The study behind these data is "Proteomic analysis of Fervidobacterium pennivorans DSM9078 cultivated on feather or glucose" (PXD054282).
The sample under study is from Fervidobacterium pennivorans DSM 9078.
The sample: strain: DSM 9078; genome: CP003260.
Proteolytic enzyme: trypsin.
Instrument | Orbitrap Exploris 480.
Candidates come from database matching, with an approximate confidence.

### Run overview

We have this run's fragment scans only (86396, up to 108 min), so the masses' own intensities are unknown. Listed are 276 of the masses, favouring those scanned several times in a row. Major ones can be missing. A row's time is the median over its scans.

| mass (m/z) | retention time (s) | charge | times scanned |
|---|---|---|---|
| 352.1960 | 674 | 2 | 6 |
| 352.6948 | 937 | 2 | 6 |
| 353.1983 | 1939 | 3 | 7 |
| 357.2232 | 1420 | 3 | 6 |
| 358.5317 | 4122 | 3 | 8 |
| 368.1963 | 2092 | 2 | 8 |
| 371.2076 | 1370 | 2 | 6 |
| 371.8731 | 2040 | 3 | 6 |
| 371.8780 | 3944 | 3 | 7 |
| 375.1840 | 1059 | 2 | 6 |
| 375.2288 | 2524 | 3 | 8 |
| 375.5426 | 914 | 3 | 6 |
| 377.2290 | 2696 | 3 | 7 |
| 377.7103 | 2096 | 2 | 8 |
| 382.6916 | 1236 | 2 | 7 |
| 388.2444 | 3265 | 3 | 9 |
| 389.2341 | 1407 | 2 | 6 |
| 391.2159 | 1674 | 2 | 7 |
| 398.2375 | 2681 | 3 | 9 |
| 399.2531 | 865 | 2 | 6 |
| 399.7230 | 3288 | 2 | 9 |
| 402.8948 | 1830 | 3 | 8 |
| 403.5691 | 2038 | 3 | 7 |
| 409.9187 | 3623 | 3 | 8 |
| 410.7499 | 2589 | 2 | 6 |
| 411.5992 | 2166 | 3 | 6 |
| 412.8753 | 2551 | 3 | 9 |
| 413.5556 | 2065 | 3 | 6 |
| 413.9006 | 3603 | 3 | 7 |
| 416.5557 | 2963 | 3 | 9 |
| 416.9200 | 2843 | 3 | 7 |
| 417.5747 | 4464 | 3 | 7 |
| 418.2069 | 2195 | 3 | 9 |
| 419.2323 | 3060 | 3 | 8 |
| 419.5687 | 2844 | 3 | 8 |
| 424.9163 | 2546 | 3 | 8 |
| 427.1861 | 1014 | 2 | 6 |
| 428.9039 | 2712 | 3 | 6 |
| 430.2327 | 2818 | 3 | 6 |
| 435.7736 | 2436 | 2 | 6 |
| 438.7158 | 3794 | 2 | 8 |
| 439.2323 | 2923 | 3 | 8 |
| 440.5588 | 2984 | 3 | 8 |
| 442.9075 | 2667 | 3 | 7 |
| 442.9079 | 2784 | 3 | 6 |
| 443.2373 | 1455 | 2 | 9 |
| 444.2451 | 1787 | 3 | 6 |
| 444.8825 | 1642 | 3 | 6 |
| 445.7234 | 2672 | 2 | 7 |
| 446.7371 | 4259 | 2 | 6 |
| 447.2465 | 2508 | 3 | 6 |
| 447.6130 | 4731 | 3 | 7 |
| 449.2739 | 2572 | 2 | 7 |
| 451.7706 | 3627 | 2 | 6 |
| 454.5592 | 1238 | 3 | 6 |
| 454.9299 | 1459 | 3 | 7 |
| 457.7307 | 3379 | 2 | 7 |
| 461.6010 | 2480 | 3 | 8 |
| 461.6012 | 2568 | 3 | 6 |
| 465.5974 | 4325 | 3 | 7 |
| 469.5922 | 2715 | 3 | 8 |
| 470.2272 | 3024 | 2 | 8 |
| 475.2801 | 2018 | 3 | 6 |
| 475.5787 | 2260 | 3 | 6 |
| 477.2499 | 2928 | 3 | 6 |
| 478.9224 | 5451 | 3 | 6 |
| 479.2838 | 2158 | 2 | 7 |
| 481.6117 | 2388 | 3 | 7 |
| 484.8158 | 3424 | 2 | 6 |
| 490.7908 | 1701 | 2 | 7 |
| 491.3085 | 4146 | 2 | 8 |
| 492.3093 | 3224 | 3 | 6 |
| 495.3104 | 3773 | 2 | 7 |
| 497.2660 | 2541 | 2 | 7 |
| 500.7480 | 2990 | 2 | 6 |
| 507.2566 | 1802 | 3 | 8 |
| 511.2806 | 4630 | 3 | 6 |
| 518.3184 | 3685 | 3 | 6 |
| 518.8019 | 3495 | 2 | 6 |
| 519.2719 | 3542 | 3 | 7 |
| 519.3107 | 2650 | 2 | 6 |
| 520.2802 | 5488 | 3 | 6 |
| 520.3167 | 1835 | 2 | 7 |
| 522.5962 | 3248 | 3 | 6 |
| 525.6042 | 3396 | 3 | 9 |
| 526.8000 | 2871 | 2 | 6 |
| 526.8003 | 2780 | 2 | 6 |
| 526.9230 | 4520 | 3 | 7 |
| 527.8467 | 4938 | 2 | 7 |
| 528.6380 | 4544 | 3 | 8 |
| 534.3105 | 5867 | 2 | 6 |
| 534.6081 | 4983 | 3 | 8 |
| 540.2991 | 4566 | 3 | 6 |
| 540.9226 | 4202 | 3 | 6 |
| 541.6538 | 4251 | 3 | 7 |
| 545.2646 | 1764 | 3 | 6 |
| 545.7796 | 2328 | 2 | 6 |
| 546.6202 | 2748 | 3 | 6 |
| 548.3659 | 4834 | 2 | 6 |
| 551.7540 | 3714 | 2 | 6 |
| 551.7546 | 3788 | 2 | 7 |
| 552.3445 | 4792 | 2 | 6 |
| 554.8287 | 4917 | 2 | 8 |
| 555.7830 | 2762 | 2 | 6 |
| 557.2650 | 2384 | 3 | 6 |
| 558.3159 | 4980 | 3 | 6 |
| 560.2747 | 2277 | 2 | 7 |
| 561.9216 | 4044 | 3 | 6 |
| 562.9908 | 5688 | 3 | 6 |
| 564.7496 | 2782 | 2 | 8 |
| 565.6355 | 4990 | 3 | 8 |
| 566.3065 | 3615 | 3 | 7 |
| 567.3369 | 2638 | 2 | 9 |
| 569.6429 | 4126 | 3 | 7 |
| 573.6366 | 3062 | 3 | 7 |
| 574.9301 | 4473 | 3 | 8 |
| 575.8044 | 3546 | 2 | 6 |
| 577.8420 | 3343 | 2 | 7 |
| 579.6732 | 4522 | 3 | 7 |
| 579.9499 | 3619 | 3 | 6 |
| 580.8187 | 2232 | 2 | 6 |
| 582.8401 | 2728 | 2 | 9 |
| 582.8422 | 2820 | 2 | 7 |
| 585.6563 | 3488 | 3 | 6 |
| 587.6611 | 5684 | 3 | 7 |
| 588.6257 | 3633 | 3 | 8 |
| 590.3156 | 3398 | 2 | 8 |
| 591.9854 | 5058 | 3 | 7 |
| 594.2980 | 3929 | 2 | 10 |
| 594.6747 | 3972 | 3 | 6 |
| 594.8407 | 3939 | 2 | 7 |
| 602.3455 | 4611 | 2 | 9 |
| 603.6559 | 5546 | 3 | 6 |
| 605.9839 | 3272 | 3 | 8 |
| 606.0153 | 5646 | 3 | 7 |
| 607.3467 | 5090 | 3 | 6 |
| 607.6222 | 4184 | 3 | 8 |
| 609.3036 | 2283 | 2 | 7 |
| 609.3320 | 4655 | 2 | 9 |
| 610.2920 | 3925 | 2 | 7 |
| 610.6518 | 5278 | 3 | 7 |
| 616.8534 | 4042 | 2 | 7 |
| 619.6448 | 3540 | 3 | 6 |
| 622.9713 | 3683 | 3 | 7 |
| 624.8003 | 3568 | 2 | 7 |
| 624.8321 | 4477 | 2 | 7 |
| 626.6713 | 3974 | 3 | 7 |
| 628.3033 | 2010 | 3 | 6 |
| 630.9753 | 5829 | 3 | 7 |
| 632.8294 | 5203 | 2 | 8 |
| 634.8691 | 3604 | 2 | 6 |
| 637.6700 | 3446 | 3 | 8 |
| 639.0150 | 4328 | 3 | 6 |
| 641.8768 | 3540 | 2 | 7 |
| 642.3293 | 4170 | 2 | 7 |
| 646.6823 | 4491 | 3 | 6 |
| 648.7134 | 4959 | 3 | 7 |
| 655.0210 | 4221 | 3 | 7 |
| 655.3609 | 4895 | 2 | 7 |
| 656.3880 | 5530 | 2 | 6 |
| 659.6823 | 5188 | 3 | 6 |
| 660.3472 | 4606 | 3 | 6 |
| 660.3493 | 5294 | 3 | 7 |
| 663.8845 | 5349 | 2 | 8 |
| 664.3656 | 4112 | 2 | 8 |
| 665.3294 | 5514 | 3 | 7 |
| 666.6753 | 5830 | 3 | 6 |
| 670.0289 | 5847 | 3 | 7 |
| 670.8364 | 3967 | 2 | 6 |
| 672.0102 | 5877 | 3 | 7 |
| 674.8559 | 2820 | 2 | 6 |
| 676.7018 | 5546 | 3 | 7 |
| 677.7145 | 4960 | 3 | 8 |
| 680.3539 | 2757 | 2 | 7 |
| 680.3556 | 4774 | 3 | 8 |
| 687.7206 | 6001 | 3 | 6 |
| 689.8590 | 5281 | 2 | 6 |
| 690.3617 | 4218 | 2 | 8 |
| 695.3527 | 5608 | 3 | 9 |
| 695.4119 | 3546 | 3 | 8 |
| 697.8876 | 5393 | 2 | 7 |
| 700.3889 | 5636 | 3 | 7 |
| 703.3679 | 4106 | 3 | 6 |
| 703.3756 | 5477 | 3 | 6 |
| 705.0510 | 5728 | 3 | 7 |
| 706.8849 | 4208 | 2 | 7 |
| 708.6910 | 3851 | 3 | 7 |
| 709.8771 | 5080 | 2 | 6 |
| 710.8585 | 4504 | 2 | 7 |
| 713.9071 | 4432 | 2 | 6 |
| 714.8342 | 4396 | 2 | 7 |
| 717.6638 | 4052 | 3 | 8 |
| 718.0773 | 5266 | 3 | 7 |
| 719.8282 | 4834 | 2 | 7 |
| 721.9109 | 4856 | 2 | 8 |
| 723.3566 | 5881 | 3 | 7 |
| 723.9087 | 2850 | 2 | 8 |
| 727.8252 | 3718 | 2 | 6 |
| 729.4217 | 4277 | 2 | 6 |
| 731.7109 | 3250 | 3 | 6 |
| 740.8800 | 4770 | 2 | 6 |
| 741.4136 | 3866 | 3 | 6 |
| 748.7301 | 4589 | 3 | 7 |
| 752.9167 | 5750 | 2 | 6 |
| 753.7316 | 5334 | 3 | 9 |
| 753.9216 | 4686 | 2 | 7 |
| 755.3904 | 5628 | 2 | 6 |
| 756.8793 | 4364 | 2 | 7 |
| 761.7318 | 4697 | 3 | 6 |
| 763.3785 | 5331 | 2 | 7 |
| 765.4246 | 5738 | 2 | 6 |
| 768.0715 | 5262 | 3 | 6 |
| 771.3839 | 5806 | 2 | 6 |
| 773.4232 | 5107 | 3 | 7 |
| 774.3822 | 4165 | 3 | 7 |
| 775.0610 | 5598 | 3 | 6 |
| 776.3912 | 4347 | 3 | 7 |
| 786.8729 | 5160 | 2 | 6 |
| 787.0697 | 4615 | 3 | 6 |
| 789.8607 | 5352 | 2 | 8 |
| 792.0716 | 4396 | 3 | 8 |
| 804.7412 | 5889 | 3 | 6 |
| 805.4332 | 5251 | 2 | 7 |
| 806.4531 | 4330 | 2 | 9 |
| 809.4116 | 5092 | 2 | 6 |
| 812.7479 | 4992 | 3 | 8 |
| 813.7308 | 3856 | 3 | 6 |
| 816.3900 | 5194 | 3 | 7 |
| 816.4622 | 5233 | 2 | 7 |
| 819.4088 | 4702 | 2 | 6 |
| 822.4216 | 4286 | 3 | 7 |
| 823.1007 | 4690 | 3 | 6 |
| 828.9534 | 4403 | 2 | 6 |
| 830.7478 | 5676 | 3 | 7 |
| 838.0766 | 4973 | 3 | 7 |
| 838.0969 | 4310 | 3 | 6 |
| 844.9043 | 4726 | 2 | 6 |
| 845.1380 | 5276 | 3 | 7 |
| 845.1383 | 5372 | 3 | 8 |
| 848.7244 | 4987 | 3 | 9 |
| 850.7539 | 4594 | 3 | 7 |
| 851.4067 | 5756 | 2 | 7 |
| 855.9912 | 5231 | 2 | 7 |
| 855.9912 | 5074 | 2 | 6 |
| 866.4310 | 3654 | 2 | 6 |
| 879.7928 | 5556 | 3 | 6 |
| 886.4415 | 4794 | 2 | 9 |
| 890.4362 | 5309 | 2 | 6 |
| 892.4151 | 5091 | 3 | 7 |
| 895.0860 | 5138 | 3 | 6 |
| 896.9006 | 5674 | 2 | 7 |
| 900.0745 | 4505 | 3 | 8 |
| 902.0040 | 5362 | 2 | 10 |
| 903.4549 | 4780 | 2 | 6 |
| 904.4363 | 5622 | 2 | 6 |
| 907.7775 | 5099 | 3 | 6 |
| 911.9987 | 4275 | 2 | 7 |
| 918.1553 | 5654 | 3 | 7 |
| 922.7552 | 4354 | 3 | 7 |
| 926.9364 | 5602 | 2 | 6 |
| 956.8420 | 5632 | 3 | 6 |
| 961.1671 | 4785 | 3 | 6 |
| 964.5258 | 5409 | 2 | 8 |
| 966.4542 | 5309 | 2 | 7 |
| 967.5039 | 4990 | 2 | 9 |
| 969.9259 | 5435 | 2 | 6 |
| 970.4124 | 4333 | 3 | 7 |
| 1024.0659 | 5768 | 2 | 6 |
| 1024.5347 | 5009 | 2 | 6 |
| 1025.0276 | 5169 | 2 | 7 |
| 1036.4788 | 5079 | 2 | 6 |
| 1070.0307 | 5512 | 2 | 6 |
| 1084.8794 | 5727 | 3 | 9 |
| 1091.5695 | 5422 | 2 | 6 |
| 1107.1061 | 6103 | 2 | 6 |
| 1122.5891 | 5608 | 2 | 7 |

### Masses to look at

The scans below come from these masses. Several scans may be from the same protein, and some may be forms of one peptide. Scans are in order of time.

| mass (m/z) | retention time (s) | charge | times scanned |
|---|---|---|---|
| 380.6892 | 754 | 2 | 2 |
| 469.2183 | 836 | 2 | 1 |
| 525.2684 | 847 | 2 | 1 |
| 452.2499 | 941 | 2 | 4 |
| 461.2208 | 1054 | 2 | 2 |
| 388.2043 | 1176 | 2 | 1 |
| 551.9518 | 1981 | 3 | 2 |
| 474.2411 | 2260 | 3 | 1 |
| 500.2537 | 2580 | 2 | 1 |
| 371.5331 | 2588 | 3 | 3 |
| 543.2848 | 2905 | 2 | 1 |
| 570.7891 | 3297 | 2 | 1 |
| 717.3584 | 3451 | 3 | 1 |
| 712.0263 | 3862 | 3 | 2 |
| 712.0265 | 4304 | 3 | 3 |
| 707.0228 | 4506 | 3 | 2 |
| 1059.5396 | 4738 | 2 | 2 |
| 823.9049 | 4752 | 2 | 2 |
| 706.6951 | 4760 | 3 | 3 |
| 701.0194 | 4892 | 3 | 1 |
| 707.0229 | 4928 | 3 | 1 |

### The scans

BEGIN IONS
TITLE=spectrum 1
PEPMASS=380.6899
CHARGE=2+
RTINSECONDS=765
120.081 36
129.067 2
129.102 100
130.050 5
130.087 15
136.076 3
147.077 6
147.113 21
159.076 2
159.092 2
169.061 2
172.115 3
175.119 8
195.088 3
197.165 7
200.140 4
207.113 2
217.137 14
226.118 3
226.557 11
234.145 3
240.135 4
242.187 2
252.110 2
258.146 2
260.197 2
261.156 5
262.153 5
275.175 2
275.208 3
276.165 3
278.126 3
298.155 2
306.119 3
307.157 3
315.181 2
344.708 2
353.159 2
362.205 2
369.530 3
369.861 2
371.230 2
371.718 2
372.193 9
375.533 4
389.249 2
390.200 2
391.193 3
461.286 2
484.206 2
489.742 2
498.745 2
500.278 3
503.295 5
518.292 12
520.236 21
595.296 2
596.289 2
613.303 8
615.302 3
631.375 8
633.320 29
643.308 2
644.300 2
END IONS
Fragment matches:
* 147.11 = y1 +K
* 261.16 = y2 +N
* 362.21 = y3 +T
* 613.30 = y6 +GGH
* 307.16 = y6 2+
* 129.10 = y1-H2O
* 130.09 = y1-NH3
* 595.30 = y6-H2O
* 298.16 = y6-H2O 2+
* 252.11 = GGH internal
* 353.16 = HTN internal
* 120.08 = immonium F
Best match: FGGHTNK [0.95]
Protein: Small ribosomal subunit protein uS19 (rpsS, H9UD93)

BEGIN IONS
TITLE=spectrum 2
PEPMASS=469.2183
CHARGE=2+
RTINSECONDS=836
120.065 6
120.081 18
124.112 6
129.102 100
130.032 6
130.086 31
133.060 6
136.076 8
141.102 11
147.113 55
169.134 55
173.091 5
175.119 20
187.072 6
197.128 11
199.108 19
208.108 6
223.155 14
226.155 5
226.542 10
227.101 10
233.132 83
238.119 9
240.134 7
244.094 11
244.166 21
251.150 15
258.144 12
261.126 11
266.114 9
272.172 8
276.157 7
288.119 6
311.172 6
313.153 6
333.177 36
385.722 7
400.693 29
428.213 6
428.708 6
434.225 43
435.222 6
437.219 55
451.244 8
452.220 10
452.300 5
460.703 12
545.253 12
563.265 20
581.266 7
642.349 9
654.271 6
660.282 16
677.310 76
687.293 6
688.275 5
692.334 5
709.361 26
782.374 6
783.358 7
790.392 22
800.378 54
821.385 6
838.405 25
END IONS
Fragment matches:
* 147.11 = y1 +K
* 276.16 = y2 +E
* 333.18 = y3 +G
* 434.23 = y4 +T
* 563.27 = y5 +E
* 677.31 = y6 +N
* 790.39 = y7 +L
* 261.13 = b2 +M(ox)L
* 129.10 = y1-H2O
* 130.09 = y1-NH3
* 258.14 = y2-H2O
* 545.25 = y5-H2O
* 660.28 = y6-NH3
* 197.13 = b2-CH4SO
* 311.17 = b3-CH4SO
* 233.13 = a2
* 437.22 = p-CH4SO 2+
* 460.70 = p-NH3 2+
* 288.12 = ETG internal
Best match: M(ox)LNETGEK [0.99]
Protein: Small ribosomal subunit protein uS19 (rpsS, H9UD93)

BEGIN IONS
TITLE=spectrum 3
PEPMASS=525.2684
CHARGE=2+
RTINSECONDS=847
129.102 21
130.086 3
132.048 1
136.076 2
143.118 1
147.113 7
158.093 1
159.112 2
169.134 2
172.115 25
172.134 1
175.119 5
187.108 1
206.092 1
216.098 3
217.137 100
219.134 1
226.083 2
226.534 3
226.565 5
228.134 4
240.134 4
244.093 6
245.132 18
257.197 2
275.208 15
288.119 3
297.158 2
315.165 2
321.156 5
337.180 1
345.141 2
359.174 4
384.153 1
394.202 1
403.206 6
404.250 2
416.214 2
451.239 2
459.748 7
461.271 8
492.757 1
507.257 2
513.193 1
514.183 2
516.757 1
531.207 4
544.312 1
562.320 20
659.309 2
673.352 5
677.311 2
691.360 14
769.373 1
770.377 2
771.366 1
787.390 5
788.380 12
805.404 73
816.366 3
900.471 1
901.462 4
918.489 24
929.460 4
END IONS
Fragment matches:
* 147.11 = y1 +K
* 275.21 = y2 +K
* 404.25 = y3 +E
* 461.27 = y4 +G
* 562.32 = y5 +T
* 691.36 = y6 +E
* 805.40 = y7 +N
* 403.21 = y7 2+
* 918.49 = y8 +L
* 459.75 = y8 2+
* 245.13 = b2 +ML
* 359.17 = b3 +N
* 129.10 = y1-H2O
* 130.09 = y1-NH3
* 257.20 = y2-H2O
* 544.31 = y5-H2O
* 673.35 = y6-H2O
* 337.18 = y6-H2O 2+
* 787.39 = y7-H2O
* 788.38 = y7-NH3
* 394.20 = y7-H2O 2+
* 900.47 = y8-H2O
* 901.46 = y8-NH3
* 451.24 = y8-NH3 2+
* 217.14 = a2
* 516.76 = p-NH3 2+
* 216.10 = NE-CO internal
* 226.08 = NE-H2O internal
* 228.13 = LN internal
* 244.09 = NE internal
* 288.12 = ETG internal
* 297.16 = GEK-H2O internal
* 315.17 = GEK internal
* 345.14 = NET internal
* 416.21 = TGEK internal
Best match: MLNETGEKK [0.99]
Protein: Small ribosomal subunit protein uS19 (rpsS, H9UD93)

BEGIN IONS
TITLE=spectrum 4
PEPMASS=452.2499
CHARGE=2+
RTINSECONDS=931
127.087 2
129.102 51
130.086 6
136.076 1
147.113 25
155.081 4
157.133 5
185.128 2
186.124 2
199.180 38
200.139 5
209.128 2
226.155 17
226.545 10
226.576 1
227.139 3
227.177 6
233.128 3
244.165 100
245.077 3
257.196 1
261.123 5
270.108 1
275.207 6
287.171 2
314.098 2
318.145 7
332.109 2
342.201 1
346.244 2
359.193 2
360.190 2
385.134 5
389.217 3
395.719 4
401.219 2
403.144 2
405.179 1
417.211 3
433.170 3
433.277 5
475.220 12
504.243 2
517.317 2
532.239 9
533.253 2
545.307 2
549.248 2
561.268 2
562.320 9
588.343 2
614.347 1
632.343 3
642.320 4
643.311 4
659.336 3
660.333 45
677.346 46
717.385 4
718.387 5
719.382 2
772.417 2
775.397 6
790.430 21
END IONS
Fragment matches:
* 147.11 = y1 +K
* 244.17 = y2 +P
* 359.19 = y3 +D
* 775.40 = y7
* 186.12 = b2 +KG
* 545.31 = b5 +PYV
* 660.33 = b6 +D
* 129.10 = y1-H2O
* 130.09 = y1-NH3
* 226.16 = y2-H2O
* 227.14 = y2-NH3
* 642.32 = b6-H2O
* 643.31 = b6-NH3
* 517.32 = a5
* 632.34 = a6
* 318.15 = GPY internal
* 360.19 = PYV internal
* 417.21 = GPYV internal
* 475.22 = PYVD internal
* 136.08 = immonium Y
Best match: KGPYVDPK [0.99]
Protein: Small ribosomal subunit protein uS19 (rpsS, H9UD93)
Probably co-isolated: LLDESAKK, charge 2, m/z 452.26; its peaks: b2 227.18, y2 275.21, b3 342.20, y3 346.24, y4 433.28, y5 562.32, y6 677.35, y7 790.43

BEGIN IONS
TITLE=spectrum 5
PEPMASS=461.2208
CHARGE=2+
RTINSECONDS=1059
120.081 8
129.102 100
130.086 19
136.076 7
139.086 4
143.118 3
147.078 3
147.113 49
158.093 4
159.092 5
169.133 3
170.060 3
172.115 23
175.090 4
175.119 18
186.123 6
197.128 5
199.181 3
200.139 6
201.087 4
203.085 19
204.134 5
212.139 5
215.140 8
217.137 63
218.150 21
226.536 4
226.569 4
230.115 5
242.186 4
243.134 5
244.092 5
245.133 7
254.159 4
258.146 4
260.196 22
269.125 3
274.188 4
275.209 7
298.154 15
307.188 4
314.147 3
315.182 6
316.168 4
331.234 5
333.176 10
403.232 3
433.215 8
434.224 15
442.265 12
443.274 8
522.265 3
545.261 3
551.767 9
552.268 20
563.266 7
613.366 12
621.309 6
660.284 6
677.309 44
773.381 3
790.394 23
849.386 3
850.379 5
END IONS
Against scan 2, this peptide measures about 16.00 Da lighter. The peaks in common include that scan's y1, y3, y4, y5, y6 and y7. Moved by the same mass: scan 2's b2 to 245.13.
Fragment matches:
* 147.11 = y1 +K
* 333.18 = y3 +GE
* 434.22 = y4 +T
* 563.27 = y5 +E
* 677.31 = y6 +N
* 790.39 = y7 +L
* 245.13 = b2 +ML
* 129.10 = y1-H2O
* 130.09 = y1-NH3
* 258.15 = y2-H2O
* 545.26 = y5-H2O
* 660.28 = y6-NH3
* 217.14 = a2
Best match: MLNETGEK [0.99]
Protein: Small ribosomal subunit protein uS19 (rpsS, H9UD93)

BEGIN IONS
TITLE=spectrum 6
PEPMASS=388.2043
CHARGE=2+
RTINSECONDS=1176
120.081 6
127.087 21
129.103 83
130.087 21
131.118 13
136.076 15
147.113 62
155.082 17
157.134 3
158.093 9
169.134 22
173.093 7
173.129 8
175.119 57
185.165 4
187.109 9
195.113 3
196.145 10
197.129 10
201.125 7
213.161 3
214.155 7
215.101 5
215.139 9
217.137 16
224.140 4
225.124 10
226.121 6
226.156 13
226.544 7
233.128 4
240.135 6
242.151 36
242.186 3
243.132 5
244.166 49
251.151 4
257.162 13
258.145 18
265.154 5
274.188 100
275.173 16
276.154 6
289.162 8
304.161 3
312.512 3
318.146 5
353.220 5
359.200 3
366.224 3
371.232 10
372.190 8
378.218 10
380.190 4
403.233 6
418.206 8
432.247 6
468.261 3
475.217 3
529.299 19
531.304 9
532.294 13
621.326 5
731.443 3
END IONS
Fragment matches:
* 147.11 = y1 +K
* 244.17 = y2 +P
* 621.33 = y5 +YVD
* 155.08 = b2 +GP
* 318.15 = b3 +Y
* 129.10 = y1-H2O
* 130.09 = y1-NH3
* 226.16 = y2-H2O
* 127.09 = a2
* 475.22 = PYVD internal
* 136.08 = immonium Y
Best match: GPYVDPK [0.45]
Protein: Small ribosomal subunit protein uS19 (rpsS, H9UD93), if the peptide is right

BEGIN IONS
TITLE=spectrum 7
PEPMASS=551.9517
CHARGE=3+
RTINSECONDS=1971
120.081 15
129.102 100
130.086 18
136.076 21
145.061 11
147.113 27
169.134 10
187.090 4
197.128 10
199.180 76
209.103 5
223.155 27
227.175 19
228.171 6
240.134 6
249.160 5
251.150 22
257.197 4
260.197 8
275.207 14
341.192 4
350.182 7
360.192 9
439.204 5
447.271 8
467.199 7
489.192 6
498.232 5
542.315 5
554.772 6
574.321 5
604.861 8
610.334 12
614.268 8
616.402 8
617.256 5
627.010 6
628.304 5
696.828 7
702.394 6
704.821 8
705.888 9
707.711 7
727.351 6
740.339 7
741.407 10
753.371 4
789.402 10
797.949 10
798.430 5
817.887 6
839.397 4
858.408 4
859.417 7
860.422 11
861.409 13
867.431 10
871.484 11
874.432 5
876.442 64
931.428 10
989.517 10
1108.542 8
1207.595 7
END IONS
Fragment matches:
* 147.11 = y1 +K
* 341.19 = y3 +GH
* 931.43 = y8
* 251.15 = b2 +HI
* 447.27 = b4 +PV
* 610.33 = b5 +Y
* 129.10 = y1-H2O
* 130.09 = y1-NH3
* 867.43 = y8-CH4SO
* 223.16 = a2
* 136.08 = immonium Y
Best match: HIPVYITENM(ox)VGHK [0.90]
Protein: Small ribosomal subunit protein uS19 (rpsS, H9UD93)

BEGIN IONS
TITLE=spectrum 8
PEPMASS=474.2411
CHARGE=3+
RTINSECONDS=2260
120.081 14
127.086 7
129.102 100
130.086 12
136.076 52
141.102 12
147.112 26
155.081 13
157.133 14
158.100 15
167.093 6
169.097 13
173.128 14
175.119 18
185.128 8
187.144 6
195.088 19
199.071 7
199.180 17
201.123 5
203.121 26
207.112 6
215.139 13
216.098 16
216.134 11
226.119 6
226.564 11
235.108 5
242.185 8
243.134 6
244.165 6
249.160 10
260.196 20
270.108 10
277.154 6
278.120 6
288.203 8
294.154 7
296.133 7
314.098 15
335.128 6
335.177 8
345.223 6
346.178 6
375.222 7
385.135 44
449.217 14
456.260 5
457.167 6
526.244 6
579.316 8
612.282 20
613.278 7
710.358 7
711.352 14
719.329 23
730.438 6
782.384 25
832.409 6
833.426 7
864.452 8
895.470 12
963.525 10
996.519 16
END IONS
Fragment matches:
* 147.11 = y1 +K
* 335.18 = y3 +GM
* 449.22 = y4 +N
* 612.28 = y5 +Y
* 711.35 = y6 +V
* 782.38 = y7 +A
* 895.47 = y8 +I
* 996.52 = y9 +T
* 526.24 = b5
* 710.36 = b7 +IA
* 129.10 = y1-H2O
* 130.09 = y1-NH3
* 203.12 = a2
* 294.15 = VGH internal
* 296.13 = GHT internal
* 136.08 = immonium Y
Best match: MVGHTIAVYNGMK [0.99]
Protein: Small ribosomal subunit protein uS19 (rpsS, H9UD93)

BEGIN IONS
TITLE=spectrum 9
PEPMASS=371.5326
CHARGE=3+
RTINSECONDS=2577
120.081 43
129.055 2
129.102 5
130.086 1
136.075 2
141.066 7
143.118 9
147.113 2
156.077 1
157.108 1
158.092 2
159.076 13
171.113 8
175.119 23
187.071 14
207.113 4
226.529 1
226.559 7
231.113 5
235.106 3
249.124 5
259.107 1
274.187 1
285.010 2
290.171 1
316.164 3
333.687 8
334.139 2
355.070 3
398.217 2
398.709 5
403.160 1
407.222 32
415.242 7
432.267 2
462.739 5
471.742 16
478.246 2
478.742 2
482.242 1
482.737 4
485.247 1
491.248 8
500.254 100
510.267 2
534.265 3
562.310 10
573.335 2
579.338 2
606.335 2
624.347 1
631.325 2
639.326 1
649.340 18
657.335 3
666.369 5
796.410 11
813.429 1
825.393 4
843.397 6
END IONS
Fragment matches:
* 175.12 = y1 +R
* 432.27 = y3 +TR
* 579.34 = y4 +F
* 290.17 = y4 2+
* 666.37 = y5 +S
* 333.69 = y5 2+
* 813.43 = y6 +F
* 407.22 = y6 2+
* 471.74 = y7 2+ +E
* 500.25 = y8 2+ +G
* 171.11 = b2 +LG
* 157.11 = y1-H2O
* 158.09 = y1-NH3
* 415.24 = y3-NH3
* 562.31 = y4-NH3
* 649.34 = y5-NH3
* 796.41 = y6-NH3
* 398.22 = y6-H2O 2+
* 398.71 = y6-NH3 2+
* 462.74 = y7-H2O 2+
* 491.25 = y8-H2O 2+
* 143.12 = a2
* 159.08 = GE-CO internal
* 187.07 = GE internal
* 207.11 = FS-CO internal
* 231.11 = FT-H2O internal
* 235.11 = FS internal
* 249.12 = FT internal
* 334.14 = GEF internal
* 120.08 = immonium F
Best match: LGEFSFTRR [0.99]
Protein: Small ribosomal subunit protein uS19 (rpsS, H9UD93)

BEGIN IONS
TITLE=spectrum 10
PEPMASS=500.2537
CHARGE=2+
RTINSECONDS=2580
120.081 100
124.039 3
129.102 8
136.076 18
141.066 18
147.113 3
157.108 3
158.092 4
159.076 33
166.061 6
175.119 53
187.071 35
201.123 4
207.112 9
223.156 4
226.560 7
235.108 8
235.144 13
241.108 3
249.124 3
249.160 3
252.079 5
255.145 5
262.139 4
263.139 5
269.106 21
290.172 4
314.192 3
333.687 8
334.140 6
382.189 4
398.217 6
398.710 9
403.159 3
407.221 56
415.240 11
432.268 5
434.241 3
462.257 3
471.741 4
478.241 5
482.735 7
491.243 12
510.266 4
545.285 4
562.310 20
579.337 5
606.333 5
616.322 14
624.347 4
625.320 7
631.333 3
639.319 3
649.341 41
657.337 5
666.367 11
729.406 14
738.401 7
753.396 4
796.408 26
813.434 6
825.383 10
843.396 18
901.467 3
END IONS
Against scan 9, the neutral mass is about 113.08 Da lighter. Recurring here: that scan's y3, y4, y4 2+, y5, y5 2+, y6, y6 2+ and y7 2+.
Fragment matches:
* 175.12 = y1 +R
* 432.27 = y3 +TR
* 579.34 = y4 +F
* 290.17 = y4 2+
* 666.37 = y5 +S
* 333.69 = y5 2+
* 813.43 = y6 +F
* 407.22 = y6 2+
* 471.74 = y7 2+ +E
* 187.07 = b2 +GE
* 334.14 = b3 +F
* 825.38 = b7
* 157.11 = y1-H2O
* 158.09 = y1-NH3
* 314.19 = y2-NH3
* 415.24 = y3-NH3
* 562.31 = y4-NH3
* 649.34 = y5-NH3
* 796.41 = y6-NH3
* 398.22 = y6-H2O 2+
* 398.71 = y6-NH3 2+
* 403.16 = b4-H2O
* 159.08 = a2
* 491.24 = p-H2O 2+
* 207.11 = FS-CO internal
* 235.11 = FS internal
* 249.12 = FT internal
* 120.08 = immonium F
Best match: GEFSFTRR [0.99]
Protein: Small ribosomal subunit protein uS19 (rpsS, H9UD93)

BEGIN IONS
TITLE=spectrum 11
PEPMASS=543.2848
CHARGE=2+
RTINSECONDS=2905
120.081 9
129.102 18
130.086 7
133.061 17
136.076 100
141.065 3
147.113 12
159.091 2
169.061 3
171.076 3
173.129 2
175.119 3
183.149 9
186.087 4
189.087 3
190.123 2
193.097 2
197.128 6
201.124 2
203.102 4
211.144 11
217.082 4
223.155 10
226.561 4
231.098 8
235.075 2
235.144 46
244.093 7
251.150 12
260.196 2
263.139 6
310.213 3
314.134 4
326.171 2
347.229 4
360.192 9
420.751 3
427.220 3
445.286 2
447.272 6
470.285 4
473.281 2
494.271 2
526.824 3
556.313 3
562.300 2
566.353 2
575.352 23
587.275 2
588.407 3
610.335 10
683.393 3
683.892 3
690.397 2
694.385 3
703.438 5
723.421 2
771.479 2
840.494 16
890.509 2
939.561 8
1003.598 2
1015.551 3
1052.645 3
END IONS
Relative to scan 7, this peptide measures about 568.28 Da lighter. Recurring here: scan 7's b2, b4 and b5.
Fragment matches:
* 133.06 = y1 +N
* 251.15 = b2 +HI
* 447.27 = b4 +PV
* 610.34 = b5 +Y
* 723.42 = b6 +I
* 244.09 = y2-H2O
* 223.16 = a2
* 310.21 = IPV internal
* 360.19 = PVY internal
* 136.08 = immonium Y
Best match: HIPVYITEN [0.65]
Protein: Small ribosomal subunit protein uS19 (rpsS, H9UD93), if the peptide is right

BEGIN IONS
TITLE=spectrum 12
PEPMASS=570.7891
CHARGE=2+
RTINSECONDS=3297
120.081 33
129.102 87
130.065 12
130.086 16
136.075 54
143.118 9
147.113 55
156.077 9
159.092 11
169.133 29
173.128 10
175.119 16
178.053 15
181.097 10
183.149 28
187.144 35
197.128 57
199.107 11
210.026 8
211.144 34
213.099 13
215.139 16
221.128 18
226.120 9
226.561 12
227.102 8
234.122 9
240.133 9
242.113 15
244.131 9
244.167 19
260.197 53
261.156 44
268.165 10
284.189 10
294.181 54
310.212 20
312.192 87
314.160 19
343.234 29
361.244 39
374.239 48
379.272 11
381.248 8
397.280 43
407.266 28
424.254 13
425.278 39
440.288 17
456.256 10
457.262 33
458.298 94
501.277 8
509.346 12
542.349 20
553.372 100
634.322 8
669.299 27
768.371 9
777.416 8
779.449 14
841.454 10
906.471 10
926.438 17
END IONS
Fragment matches:
* 156.08 = y1 +H
* 213.10 = y2 +G
* 669.30 = y6
* 768.37 = y7 +V
* 242.11 = b3-H2O
Best match: ASTIVPEMVGH [0.60]
Protein: Small ribosomal subunit protein uS19 (rpsS, H9UD93), if the peptide is right

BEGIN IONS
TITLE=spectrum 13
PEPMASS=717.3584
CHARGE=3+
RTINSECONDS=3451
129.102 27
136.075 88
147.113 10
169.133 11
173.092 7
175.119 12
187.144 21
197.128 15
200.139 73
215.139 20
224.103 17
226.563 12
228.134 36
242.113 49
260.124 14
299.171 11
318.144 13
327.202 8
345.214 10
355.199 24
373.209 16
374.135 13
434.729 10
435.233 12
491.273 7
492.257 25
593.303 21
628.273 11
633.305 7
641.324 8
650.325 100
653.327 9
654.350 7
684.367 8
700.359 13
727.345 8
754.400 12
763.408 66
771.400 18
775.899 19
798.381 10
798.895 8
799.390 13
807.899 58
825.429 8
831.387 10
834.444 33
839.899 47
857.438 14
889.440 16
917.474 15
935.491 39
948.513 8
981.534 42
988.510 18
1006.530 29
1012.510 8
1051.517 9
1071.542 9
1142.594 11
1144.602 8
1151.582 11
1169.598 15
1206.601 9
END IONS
Fragment matches:
* 147.11 = y1 +K
* 628.27 = y5
* 727.35 = y6 +V
* 798.38 = y7 +A
* 1012.51 = y9 +TI
* 1206.60 = y11 +GH
* 653.33 = y12 2+ +V
* 839.90 = y15 2+ +PEM(ox)
* 889.44 = y16 2+ +V
* 260.12 = b3 +AST
* 373.21 = b4 +I
* 129.10 = y1-H2O
* 948.51 = y9-CH4SO
* 1142.59 = y11-CH4SO
* 807.90 = y15-CH4SO 2+
* 831.39 = y15-NH3 2+
* 857.44 = y16-CH4SO 2+
* 242.11 = b3-H2O
* 355.20 = b4-H2O
* 345.21 = a4
* 374.14 = PEM(ox) internal
* 136.08 = immonium Y
Best match: ASTIVPEM(ox)VGHTIAVYNGM(ox)K [0.99]
Protein: Small ribosomal subunit protein uS19 (rpsS, H9UD93)
Probably co-isolated: NIAKEQSPLYATAIGTGPYR, charge 3, m/z 717.38; its peaks: y1 175.12, b2 228.13, b3 299.17, y3 435.23, y4 492.26, y5 593.30, y6 650.33, b6 684.37, y7 763.41, b7 771.40, y8 834.44, y9 935.49, b9 981.53, y10 1006.53, b10 1144.60, y11 1169.60

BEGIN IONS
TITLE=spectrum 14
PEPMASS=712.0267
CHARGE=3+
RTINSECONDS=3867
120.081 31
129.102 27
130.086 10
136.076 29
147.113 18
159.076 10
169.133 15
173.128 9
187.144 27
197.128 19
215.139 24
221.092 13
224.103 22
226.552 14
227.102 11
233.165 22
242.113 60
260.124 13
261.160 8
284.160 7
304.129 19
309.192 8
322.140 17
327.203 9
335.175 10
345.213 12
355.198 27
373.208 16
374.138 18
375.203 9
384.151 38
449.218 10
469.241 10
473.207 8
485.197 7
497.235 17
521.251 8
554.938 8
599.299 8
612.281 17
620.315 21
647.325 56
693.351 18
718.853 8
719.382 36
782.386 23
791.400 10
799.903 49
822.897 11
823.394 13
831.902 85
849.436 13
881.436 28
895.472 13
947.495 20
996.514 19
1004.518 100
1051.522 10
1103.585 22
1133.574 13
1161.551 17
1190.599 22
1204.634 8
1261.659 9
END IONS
Relative to scan 13, this peptide measures about 16.00 Da lighter. Shared peaks include scan 13's b3, b4 and y1. Moved by the same mass, divided by the ion's charge: scan 13's y5 to 612.28, y7 to 782.39, y9 to 996.51, y11 to 1190.60, y15 2+ to 831.90.
Fragment matches:
* 147.11 = y1 +K
* 335.18 = y3 +GM
* 449.22 = y4 +N
* 612.28 = y5 +Y
* 782.39 = y7 +AV
* 895.47 = y8 +I
* 996.51 = y9 +T
* 1133.57 = y10 +H
* 1190.60 = y11 +G
* 718.85 = y13 2+ +M(ox)V
* 831.90 = y15 2+ +PE
* 881.44 = y16 2+ +V
* 159.08 = b2 +AS
* 260.12 = b3 +T
* 373.21 = b4 +I
* 129.10 = y1-H2O
* 130.09 = y1-NH3
* 799.90 = y15-CH4SO 2+
* 822.90 = y15-H2O 2+
* 823.39 = y15-NH3 2+
* 849.44 = y16-CH4SO 2+
* 242.11 = b3-H2O
* 355.20 = b4-H2O
* 345.21 = a4
* 374.14 = PEM(ox) internal
* 473.21 = VPEM(ox) internal
* 136.08 = immonium Y
Best match: ASTIVPEM(ox)VGHTIAVYNGMK [0.99]
Protein: Small ribosomal subunit protein uS19 (rpsS, H9UD93)
Probably co-isolated: YGTVGDIVVC(cam)SVR, charge 2, m/z 712.86; its peaks: b2 221.09, b3 322.14, y4 521.25, y5 620.32, y6 719.38, y8 947.50, y9 1004.52, y10 1103.59, y11 1204.63, y12 1261.66

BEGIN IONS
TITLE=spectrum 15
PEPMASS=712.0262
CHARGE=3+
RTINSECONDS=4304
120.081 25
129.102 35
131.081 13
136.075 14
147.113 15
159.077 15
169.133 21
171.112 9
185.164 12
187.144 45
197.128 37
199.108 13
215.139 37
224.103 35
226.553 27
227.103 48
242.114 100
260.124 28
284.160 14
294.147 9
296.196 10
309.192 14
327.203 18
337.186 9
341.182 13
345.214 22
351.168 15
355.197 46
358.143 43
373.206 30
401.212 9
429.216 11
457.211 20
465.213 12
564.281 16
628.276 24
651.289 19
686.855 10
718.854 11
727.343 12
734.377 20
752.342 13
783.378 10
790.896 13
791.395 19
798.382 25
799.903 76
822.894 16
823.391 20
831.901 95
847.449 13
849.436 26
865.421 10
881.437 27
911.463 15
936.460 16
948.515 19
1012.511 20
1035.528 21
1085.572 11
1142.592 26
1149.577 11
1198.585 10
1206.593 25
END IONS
The same precursor as scan 14, but 7 min later. A modification may sit on another residue here, which would move the fragments between the two sites. Shared peaks include scan 14's b2, b3, b4, y1, y13 2+, y15 2+ and y16 2+.
Fragment matches:
* 147.11 = y1 +K
* 294.15 = y2 +M(ox)
* 351.17 = y3 +G
* 465.21 = y4 +N
* 628.28 = y5 +Y
* 727.34 = y6 +V
* 798.38 = y7 +A
* 911.46 = y8 +I
* 1012.51 = y9 +T
* 1149.58 = y10 +H
* 1206.59 = y11 +G
* 718.85 = y13 2+ +MV
* 783.38 = y14 2+ +E
* 831.90 = y15 2+ +P
* 881.44 = y16 2+ +V
* 159.08 = b2 +AS
* 260.12 = b3 +T
* 373.21 = b4 +I
* 129.10 = y1-H2O
* 401.21 = y4-CH4SO
* 564.28 = y5-CH4SO
* 948.52 = y9-CH4SO
* 1085.57 = y10-CH4SO
* 1142.59 = y11-CH4SO
* 686.86 = y13-CH4SO 2+
* 799.90 = y15-CH4SO 2+
* 822.89 = y15-H2O 2+
* 823.39 = y15-NH3 2+
* 849.44 = y16-CH4SO 2+
* 242.11 = b3-H2O
* 355.20 = b4-H2O
* 131.08 = a2
* 345.21 = a4
* 169.13 = VP-CO internal
* 171.11 = AV internal
* 187.14 = TI-CO internal
* 197.13 = VP internal
* 199.11 = PE-CO internal
* 215.14 = TI internal
* 227.10 = PE internal
* 358.14 = PEM internal
* 457.21 = VPEM internal
* 651.29 = PEMVGH internal
* 136.08 = immonium Y
Best match: ASTIVPEMVGHTIAVYNGM(ox)K [0.99]
Protein: Small ribosomal subunit protein uS19 (rpsS, H9UD93)

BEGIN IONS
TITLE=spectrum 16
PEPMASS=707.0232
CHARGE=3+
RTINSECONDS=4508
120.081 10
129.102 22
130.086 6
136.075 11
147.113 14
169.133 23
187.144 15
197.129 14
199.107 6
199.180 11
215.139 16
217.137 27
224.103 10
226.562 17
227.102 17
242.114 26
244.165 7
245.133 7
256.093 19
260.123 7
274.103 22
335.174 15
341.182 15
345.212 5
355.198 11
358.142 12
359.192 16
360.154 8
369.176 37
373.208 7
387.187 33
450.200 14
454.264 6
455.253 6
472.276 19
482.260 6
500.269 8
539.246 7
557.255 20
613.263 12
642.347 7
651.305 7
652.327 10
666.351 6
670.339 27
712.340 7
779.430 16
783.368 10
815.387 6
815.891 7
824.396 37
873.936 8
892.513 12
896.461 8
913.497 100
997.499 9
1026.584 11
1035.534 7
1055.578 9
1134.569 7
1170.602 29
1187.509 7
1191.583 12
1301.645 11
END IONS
Against scan 15, the neutral mass is about 15.01 Da lighter. The peaks in common include that scan's b3, b4 and y1. Moved by the same mass: scan 15's y4 to 450.20, y5 to 613.26, y6 to 712.34, y7 to 783.37, y8 to 896.46.
Fragment matches:
* 147.11 = y1 +K
* 335.17 = y3 +GM
* 450.20 = y4 +N(deam)
* 613.26 = y5 +Y
* 712.34 = y6 +V
* 783.37 = y7 +A
* 896.46 = y8 +I
* 997.50 = y9 +T
* 1134.57 = y10 +H
* 1191.58 = y11 +G
* 824.40 = y15 2+
* 873.94 = y16 2+ +V
* 260.12 = b3 +AST
* 373.21 = b4 +I
* 472.28 = b5 +V
* 129.10 = y1-H2O
* 130.09 = y1-NH3
* 815.39 = y15-H2O 2+
* 815.89 = y15-NH3 2+
* 242.11 = b3-H2O
* 355.20 = b4-H2O
* 454.26 = b5-H2O
* 345.21 = a4
* 358.14 = PEM internal
* 136.08 = immonium Y
Best match: ASTIVPEMVGHTIAVYN(deam)GMK [0.99]
Protein: Small ribosomal subunit protein uS19 (rpsS, H9UD93)

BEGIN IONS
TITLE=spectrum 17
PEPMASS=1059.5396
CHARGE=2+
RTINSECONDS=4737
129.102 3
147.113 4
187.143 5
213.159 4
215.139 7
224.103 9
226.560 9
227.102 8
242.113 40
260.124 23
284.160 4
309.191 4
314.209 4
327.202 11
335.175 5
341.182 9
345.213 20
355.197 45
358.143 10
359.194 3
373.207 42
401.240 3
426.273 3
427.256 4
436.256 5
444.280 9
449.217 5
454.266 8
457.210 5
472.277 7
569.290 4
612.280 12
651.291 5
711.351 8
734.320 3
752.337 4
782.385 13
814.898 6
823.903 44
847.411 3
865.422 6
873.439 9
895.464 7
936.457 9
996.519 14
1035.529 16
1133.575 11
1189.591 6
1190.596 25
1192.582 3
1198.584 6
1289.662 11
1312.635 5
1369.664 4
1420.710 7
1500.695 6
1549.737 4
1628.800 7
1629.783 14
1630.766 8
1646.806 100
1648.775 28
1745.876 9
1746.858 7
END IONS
Compared with scan 16, this peptide measures about 0.98 Da lighter. Shared peaks include that scan's b3, b4, b5, y1 and y3. Moved by the same mass: that scan's y4 to 449.22, y5 to 612.28, y6 to 711.35, y7 to 782.39, y8 to 895.46.
Fragment matches:
* 147.11 = y1 +K
* 335.18 = y3 +GM
* 449.22 = y4 +N
* 612.28 = y5 +Y
* 711.35 = y6 +V
* 782.39 = y7 +A
* 895.46 = y8 +I
* 996.52 = y9 +T
* 1133.58 = y10 +H
* 1190.60 = y11 +G
* 1289.66 = y12 +V
* 1420.71 = y13 +M
* 1549.74 = y14 +E
* 1646.81 = y15 +P
* 823.90 = y15 2+
* 1745.88 = y16 +V
* 873.44 = y16 2+
* 260.12 = b3 +AST
* 373.21 = b4 +I
* 472.28 = b5 +V
* 129.10 = y1-H2O
* 1628.80 = y15-H2O
* 1629.78 = y15-NH3
* 814.90 = y15-H2O 2+
* 242.11 = b3-H2O
* 355.20 = b4-H2O
* 454.27 = b5-H2O
* 345.21 = a4
* 444.28 = a5
* 187.14 = TI-CO internal
* 213.16 = IV internal
* 215.14 = TI internal
* 227.10 = PE internal
* 314.21 = TIV internal
* 358.14 = PEM internal
* 401.24 = STIV internal
* 457.21 = VPEM internal
* 651.29 = PEMVGH internal
Best match: ASTIVPEMVGHTIAVYNGMK [0.99]
Protein: Small ribosomal subunit protein uS19 (rpsS, H9UD93)

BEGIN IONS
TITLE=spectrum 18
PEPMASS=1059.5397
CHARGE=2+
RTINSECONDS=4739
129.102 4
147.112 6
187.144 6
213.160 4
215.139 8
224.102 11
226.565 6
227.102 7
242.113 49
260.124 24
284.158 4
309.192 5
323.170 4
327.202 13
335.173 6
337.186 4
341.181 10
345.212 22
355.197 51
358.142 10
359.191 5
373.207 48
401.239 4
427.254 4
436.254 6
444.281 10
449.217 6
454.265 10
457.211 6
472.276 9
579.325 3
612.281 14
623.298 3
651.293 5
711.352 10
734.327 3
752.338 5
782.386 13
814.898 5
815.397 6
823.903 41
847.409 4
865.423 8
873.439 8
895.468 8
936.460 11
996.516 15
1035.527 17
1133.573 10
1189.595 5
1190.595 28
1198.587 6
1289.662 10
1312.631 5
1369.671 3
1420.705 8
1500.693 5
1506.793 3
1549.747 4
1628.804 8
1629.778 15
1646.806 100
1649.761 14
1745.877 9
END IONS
Same precursor as scan 17 and at about the same time. Shared peaks include scan 17's y11, y12, y13, y14, y15, y15 2+, y16 and y16 2+.
Fragment matches:
* 147.11 = y1 +K
* 335.17 = y3 +GM
* 449.22 = y4 +N
* 612.28 = y5 +Y
* 711.35 = y6 +V
* 782.39 = y7 +A
* 895.47 = y8 +I
* 996.52 = y9 +T
* 1133.57 = y10 +H
* 1190.60 = y11 +G
* 1289.66 = y12 +V
* 1420.71 = y13 +M
* 1549.75 = y14 +E
* 1646.81 = y15 +P
* 823.90 = y15 2+
* 1745.88 = y16 +V
* 873.44 = y16 2+
* 260.12 = b3 +AST
* 373.21 = b4 +I
* 472.28 = b5 +V
* 1506.79 = b15
* 129.10 = y1-H2O
* 1628.80 = y15-H2O
* 1629.78 = y15-NH3
* 814.90 = y15-H2O 2+
* 815.40 = y15-NH3 2+
* 242.11 = b3-H2O
* 355.20 = b4-H2O
* 454.27 = b5-H2O
* 345.21 = a4
* 444.28 = a5
* 187.14 = TI-CO internal
* 213.16 = IV internal
* 215.14 = TI internal
* 227.10 = PE internal
* 358.14 = PEM internal
* 401.24 = STIV internal
* 457.21 = VPEM internal
* 651.29 = PEMVGH internal
Best match: ASTIVPEMVGHTIAVYNGMK [0.99]
Protein: Small ribosomal subunit protein uS19 (rpsS, H9UD93)

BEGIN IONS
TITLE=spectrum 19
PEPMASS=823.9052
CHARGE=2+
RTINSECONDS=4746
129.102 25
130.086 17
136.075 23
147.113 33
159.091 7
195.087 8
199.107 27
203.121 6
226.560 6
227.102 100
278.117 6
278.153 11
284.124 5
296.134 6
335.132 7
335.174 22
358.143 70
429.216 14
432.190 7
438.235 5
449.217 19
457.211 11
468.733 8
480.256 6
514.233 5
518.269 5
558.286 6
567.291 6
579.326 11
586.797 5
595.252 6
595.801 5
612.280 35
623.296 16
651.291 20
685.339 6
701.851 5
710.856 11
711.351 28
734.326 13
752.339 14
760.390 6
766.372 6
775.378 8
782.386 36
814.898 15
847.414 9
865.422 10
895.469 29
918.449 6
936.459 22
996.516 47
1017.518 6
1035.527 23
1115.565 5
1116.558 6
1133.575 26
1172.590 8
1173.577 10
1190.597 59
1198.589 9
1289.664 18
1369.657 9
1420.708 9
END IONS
Against scan 8, the neutral mass is about 226.09 Da heavier. Shared peaks include that scan's y1, y3, y4, y5, y6, y7, y8 and y9. Shifted by that mass: scan 8's b5 to 752.34 (b7 here), b7 to 936.46 (b9 here).
Fragment matches:
* 147.11 = y1 +K
* 278.15 = y2 +M
* 335.17 = y3 +G
* 449.22 = y4 +N
* 612.28 = y5 +Y
* 711.35 = y6 +V
* 782.39 = y7 +A
* 895.47 = y8 +I
* 996.52 = y9 +T
* 1133.58 = y10 +H
* 567.29 = y10 2+
* 1190.60 = y11 +G
* 595.80 = y11 2+
* 1289.66 = y12 +V
* 1420.71 = y13 +M
* 710.86 = y13 2+
* 775.38 = y14 2+ +E
* 227.10 = b2 +PE
* 358.14 = b3 +M
* 457.21 = b4 +V
* 514.23 = b5 +G
* 651.29 = b6 +H
* 752.34 = b7 +T
* 865.42 = b8 +I
* 936.46 = b9 +A
* 468.73 = b9 2+
* 1035.53 = b10 +V
* 518.27 = b10 2+
* 1198.59 = b11 +Y
* 1369.66 = b13 +NG
* 129.10 = y1-H2O
* 130.09 = y1-NH3
* 432.19 = y4-NH3
* 595.25 = y5-NH3
* 1115.57 = y10-H2O
* 1116.56 = y10-NH3
* 558.29 = y10-H2O 2+
* 1172.59 = y11-H2O
* 1173.58 = y11-NH3
* 586.80 = y11-H2O 2+
* 701.85 = y13-H2O 2+
* 766.37 = y14-H2O 2+
* 734.33 = b7-H2O
* 847.41 = b8-H2O
* 918.45 = b9-H2O
* 1017.52 = b10-H2O
* 199.11 = a2
* 429.22 = a4
* 623.30 = a6
* 814.90 = p-H2O 2+
* 195.09 = GH internal
* 296.13 = GHT internal
* 335.13 = YNG internal
* 136.08 = immonium Y
Best match: PEMVGHTIAVYNGMK [0.99]
Protein: Small ribosomal subunit protein uS19 (rpsS, H9UD93)

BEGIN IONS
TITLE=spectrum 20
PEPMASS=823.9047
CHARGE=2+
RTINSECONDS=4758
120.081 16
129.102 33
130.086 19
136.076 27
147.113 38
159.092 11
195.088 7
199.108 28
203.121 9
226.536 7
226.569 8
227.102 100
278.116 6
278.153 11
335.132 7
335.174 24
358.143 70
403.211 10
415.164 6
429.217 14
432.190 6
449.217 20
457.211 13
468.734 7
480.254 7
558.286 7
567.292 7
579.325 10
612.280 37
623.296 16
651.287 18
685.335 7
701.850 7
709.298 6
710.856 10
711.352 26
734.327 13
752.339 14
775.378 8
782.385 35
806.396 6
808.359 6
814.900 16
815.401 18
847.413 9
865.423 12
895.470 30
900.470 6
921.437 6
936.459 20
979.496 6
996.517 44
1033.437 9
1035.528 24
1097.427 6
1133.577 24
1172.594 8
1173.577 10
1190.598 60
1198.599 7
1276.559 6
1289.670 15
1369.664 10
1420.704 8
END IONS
The same precursor as scan 19 and at about the same time. Recurring here: scan 19's y9, y10, y10 2+, y11, y12, y13, y13 2+ and y14 2+.
Fragment matches:
* 147.11 = y1 +K
* 278.15 = y2 +M
* 335.17 = y3 +G
* 449.22 = y4 +N
* 612.28 = y5 +Y
* 711.35 = y6 +V
* 782.39 = y7 +A
* 895.47 = y8 +I
* 996.52 = y9 +T
* 1133.58 = y10 +H
* 567.29 = y10 2+
* 1190.60 = y11 +G
* 1289.67 = y12 +V
* 1420.70 = y13 +M
* 710.86 = y13 2+
* 775.38 = y14 2+ +E
* 227.10 = b2 +PE
* 358.14 = b3 +M
* 457.21 = b4 +V
* 651.29 = b6 +GH
* 752.34 = b7 +T
* 865.42 = b8 +I
* 936.46 = b9 +A
* 468.73 = b9 2+
* 1035.53 = b10 +V
* 1198.60 = b11 +Y
* 1369.66 = b13 +NG
* 685.34 = b13 2+
* 129.10 = y1-H2O
* 130.09 = y1-NH3
* 432.19 = y4-NH3
* 979.50 = y9-NH3
* 558.29 = y10-H2O 2+
* 1172.59 = y11-H2O
* 1173.58 = y11-NH3
* 701.85 = y13-H2O 2+
* 734.33 = b7-H2O
* 847.41 = b8-H2O
* 199.11 = a2
* 429.22 = a4
* 623.30 = a6
* 814.90 = p-H2O 2+
* 195.09 = GH internal
* 278.12 = YN internal
* 335.13 = YNG internal
* 136.08 = immonium Y
* 815.40 = p-H2O 2+ M+1
Best match: PEMVGHTIAVYNGMK [0.99]
Protein: Small ribosomal subunit protein uS19 (rpsS, H9UD93)

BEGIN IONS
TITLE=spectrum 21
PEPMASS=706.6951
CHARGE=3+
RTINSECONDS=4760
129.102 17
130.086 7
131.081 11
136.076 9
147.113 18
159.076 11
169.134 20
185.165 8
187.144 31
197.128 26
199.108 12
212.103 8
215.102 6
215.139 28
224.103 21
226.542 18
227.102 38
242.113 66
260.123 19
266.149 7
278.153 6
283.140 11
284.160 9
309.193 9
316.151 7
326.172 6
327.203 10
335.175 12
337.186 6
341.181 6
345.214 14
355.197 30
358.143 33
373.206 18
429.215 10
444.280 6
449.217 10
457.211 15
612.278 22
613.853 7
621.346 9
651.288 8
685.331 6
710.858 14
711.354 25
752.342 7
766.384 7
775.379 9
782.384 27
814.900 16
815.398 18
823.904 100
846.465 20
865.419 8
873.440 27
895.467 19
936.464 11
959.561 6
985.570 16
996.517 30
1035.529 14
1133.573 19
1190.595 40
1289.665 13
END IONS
Same neutral mass as scan 17, at another charge and at about the same time. Recurring here: that scan's y7, y8, y9, y10, y11, y12, y15 2+ and y16 2+.
Fragment matches:
* 147.11 = y1 +K
* 278.15 = y2 +M
* 335.18 = y3 +G
* 449.22 = y4 +N
* 612.28 = y5 +Y
* 711.35 = y6 +V
* 782.38 = y7 +A
* 895.47 = y8 +I
* 996.52 = y9 +T
* 1133.57 = y10 +H
* 1190.60 = y11 +G
* 1289.67 = y12 +V
* 710.86 = y13 2+ +M
* 775.38 = y14 2+ +E
* 823.90 = y15 2+ +P
* 873.44 = y16 2+ +V
* 159.08 = b2 +AS
* 260.12 = b3 +T
* 373.21 = b4 +I
* 129.10 = y1-H2O
* 130.09 = y1-NH3
* 814.90 = y15-H2O 2+
* 815.40 = y15-NH3 2+
* 242.11 = b3-H2O
* 355.20 = b4-H2O
* 131.08 = a2
* 345.21 = a4
* 169.13 = VP-CO internal
* 187.14 = TI-CO internal
* 197.13 = VP internal
* 199.11 = PE-CO internal
* 215.14 = TI internal
* 227.10 = PE internal
* 326.17 = VPE internal
* 358.14 = PEM internal
* 457.21 = VPEM internal
* 651.29 = PEMVGH internal
* 136.08 = immonium Y
Best match: ASTIVPEMVGHTIAVYNGMK [0.99]
Protein: Small ribosomal subunit protein uS19 (rpsS, H9UD93)

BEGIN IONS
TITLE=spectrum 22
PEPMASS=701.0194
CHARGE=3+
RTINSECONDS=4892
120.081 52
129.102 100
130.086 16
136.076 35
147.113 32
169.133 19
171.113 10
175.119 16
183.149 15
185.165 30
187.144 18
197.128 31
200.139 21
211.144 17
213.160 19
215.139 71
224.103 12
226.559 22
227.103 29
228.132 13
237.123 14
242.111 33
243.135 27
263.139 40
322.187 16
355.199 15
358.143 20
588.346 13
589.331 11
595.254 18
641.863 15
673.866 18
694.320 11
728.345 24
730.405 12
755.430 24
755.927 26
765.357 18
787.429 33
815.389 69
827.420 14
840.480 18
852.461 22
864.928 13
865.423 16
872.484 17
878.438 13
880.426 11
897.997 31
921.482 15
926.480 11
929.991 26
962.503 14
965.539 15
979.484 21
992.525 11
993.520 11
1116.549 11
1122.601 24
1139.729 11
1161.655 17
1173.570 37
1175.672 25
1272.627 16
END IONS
Relative to scan 21, the neutral mass is about 17.03 Da lighter. Recurring here: scan 21's y1. Moved by the same mass: scan 21's y5 to 595.25, y6 to 694.32, y7 to 765.36, y8 to 878.44, y9 to 979.48.
Fragment matches:
* 147.11 = y1 +K
* 595.25 = y5
* 694.32 = y6 +V
* 765.36 = y7 +A
* 878.44 = y8 +I
* 979.48 = y9 +T
* 1116.55 = y10 +H
* 1173.57 = y11 +G
* 1272.63 = y12 +V
* 815.39 = y15 2+ +PEM
* 864.93 = y16 2+ +V
* 129.10 = y1-H2O
* 130.09 = y1-NH3
* 242.11 = b3-H2O
* 355.20 = b4-H2O
* 358.14 = PEM internal
* 136.08 = immonium Y
* 865.42 = y16 2+ M+1
Best match: ASTIVPEMVGHTIAVYN(-nh3)GMK [0.70]
Protein: Small ribosomal subunit protein uS19 (rpsS, H9UD93), if the peptide is right

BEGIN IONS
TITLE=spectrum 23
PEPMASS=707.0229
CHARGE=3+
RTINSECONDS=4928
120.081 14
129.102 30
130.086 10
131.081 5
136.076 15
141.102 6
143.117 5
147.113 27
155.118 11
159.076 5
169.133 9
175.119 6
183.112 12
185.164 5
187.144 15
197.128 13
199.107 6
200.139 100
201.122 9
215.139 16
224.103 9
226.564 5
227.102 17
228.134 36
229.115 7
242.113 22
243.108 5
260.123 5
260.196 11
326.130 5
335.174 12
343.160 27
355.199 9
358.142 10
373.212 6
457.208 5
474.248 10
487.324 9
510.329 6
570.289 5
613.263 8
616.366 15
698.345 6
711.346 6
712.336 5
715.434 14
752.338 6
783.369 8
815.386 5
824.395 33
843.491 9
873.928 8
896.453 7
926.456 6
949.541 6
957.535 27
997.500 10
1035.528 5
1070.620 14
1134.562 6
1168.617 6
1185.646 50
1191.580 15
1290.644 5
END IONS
The same precursor as scan 16, but 7 min later. Shared peaks include scan 16's y6, y7, y8, y9, y10, y11, y15 2+ and y16 2+.
Fragment matches:
* 147.11 = y1 +K
* 335.17 = y3 +GM
* 613.26 = y5 +YN(deam)
* 712.34 = y6 +V
* 783.37 = y7 +A
* 896.45 = y8 +I
* 997.50 = y9 +T
* 1134.56 = y10 +H
* 1191.58 = y11 +G
* 1290.64 = y12 +V
* 711.35 = y13 2+ +M
* 824.40 = y15 2+ +PE
* 873.93 = y16 2+ +V
* 159.08 = b2 +AS
* 260.12 = b3 +T
* 129.10 = y1-H2O
* 130.09 = y1-NH3
* 815.39 = y15-H2O 2+
* 242.11 = b3-H2O
* 355.20 = b4-H2O
* 131.08 = a2
* 358.14 = PEM internal
* 457.21 = VPEM internal
* 136.08 = immonium Y
Best match: ASTIVPEMVGHTIAVYN(deam)GMK [0.98]
Protein: Small ribosomal subunit protein uS19 (rpsS, H9UD93)

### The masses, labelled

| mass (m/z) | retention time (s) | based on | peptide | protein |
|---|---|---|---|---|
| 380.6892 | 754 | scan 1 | FGGHTNK | rpsS |
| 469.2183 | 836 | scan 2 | M(ox)LNETGEK | rpsS |
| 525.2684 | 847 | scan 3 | MLNETGEKK | rpsS |
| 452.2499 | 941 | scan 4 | KGPYVDPK | rpsS |
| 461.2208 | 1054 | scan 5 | MLNETGEK | rpsS |
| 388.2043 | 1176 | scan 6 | GPYVDPK (only a guess) | rpsS, if the peptide is right |
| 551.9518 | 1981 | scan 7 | HIPVYITENM(ox)VGHK | rpsS |
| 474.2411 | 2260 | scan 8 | MVGHTIAVYNGMK | rpsS |
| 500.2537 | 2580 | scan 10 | GEFSFTRR | rpsS |
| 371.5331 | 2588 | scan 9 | LGEFSFTRR | rpsS |
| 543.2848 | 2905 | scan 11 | HIPVYITEN (uncertain) | rpsS, if the peptide is right |
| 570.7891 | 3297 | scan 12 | ASTIVPEMVGH (uncertain) | rpsS, if the peptide is right |
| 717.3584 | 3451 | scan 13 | ASTIVPEM(ox)VGHTIAVYNGM(ox)K | rpsS |
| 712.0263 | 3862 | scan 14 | ASTIVPEM(ox)VGHTIAVYNGMK | rpsS |
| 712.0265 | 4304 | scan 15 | ASTIVPEMVGHTIAVYNGM(ox)K | rpsS |
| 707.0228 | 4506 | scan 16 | ASTIVPEMVGHTIAVYN(deam)GMK | rpsS |
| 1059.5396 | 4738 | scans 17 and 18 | ASTIVPEMVGHTIAVYNGMK | rpsS |
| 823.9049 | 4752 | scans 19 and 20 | PEMVGHTIAVYNGMK | rpsS |
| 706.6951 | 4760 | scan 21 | ASTIVPEMVGHTIAVYNGMK | rpsS |
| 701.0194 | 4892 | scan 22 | ASTIVPEMVGHTIAVYN(-nh3)GMK (uncertain) | rpsS, if the peptide is right |
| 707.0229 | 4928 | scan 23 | ASTIVPEMVGHTIAVYN(deam)GMK | rpsS |

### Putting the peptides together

- Scans 1, 2, 3, 4, 5, 7, 8, 9, 10, 13, 14, 15, 16, 17, 18, 19, 20, 21 and 23: 10 peptides of Small ribosomal subunit protein uS19 (rpsS, H9UD93). These scans cover residues 7-14, 21-29 and 37-86 of its 95 residues. Scans 6, 11, 12 and 22 may belong here too.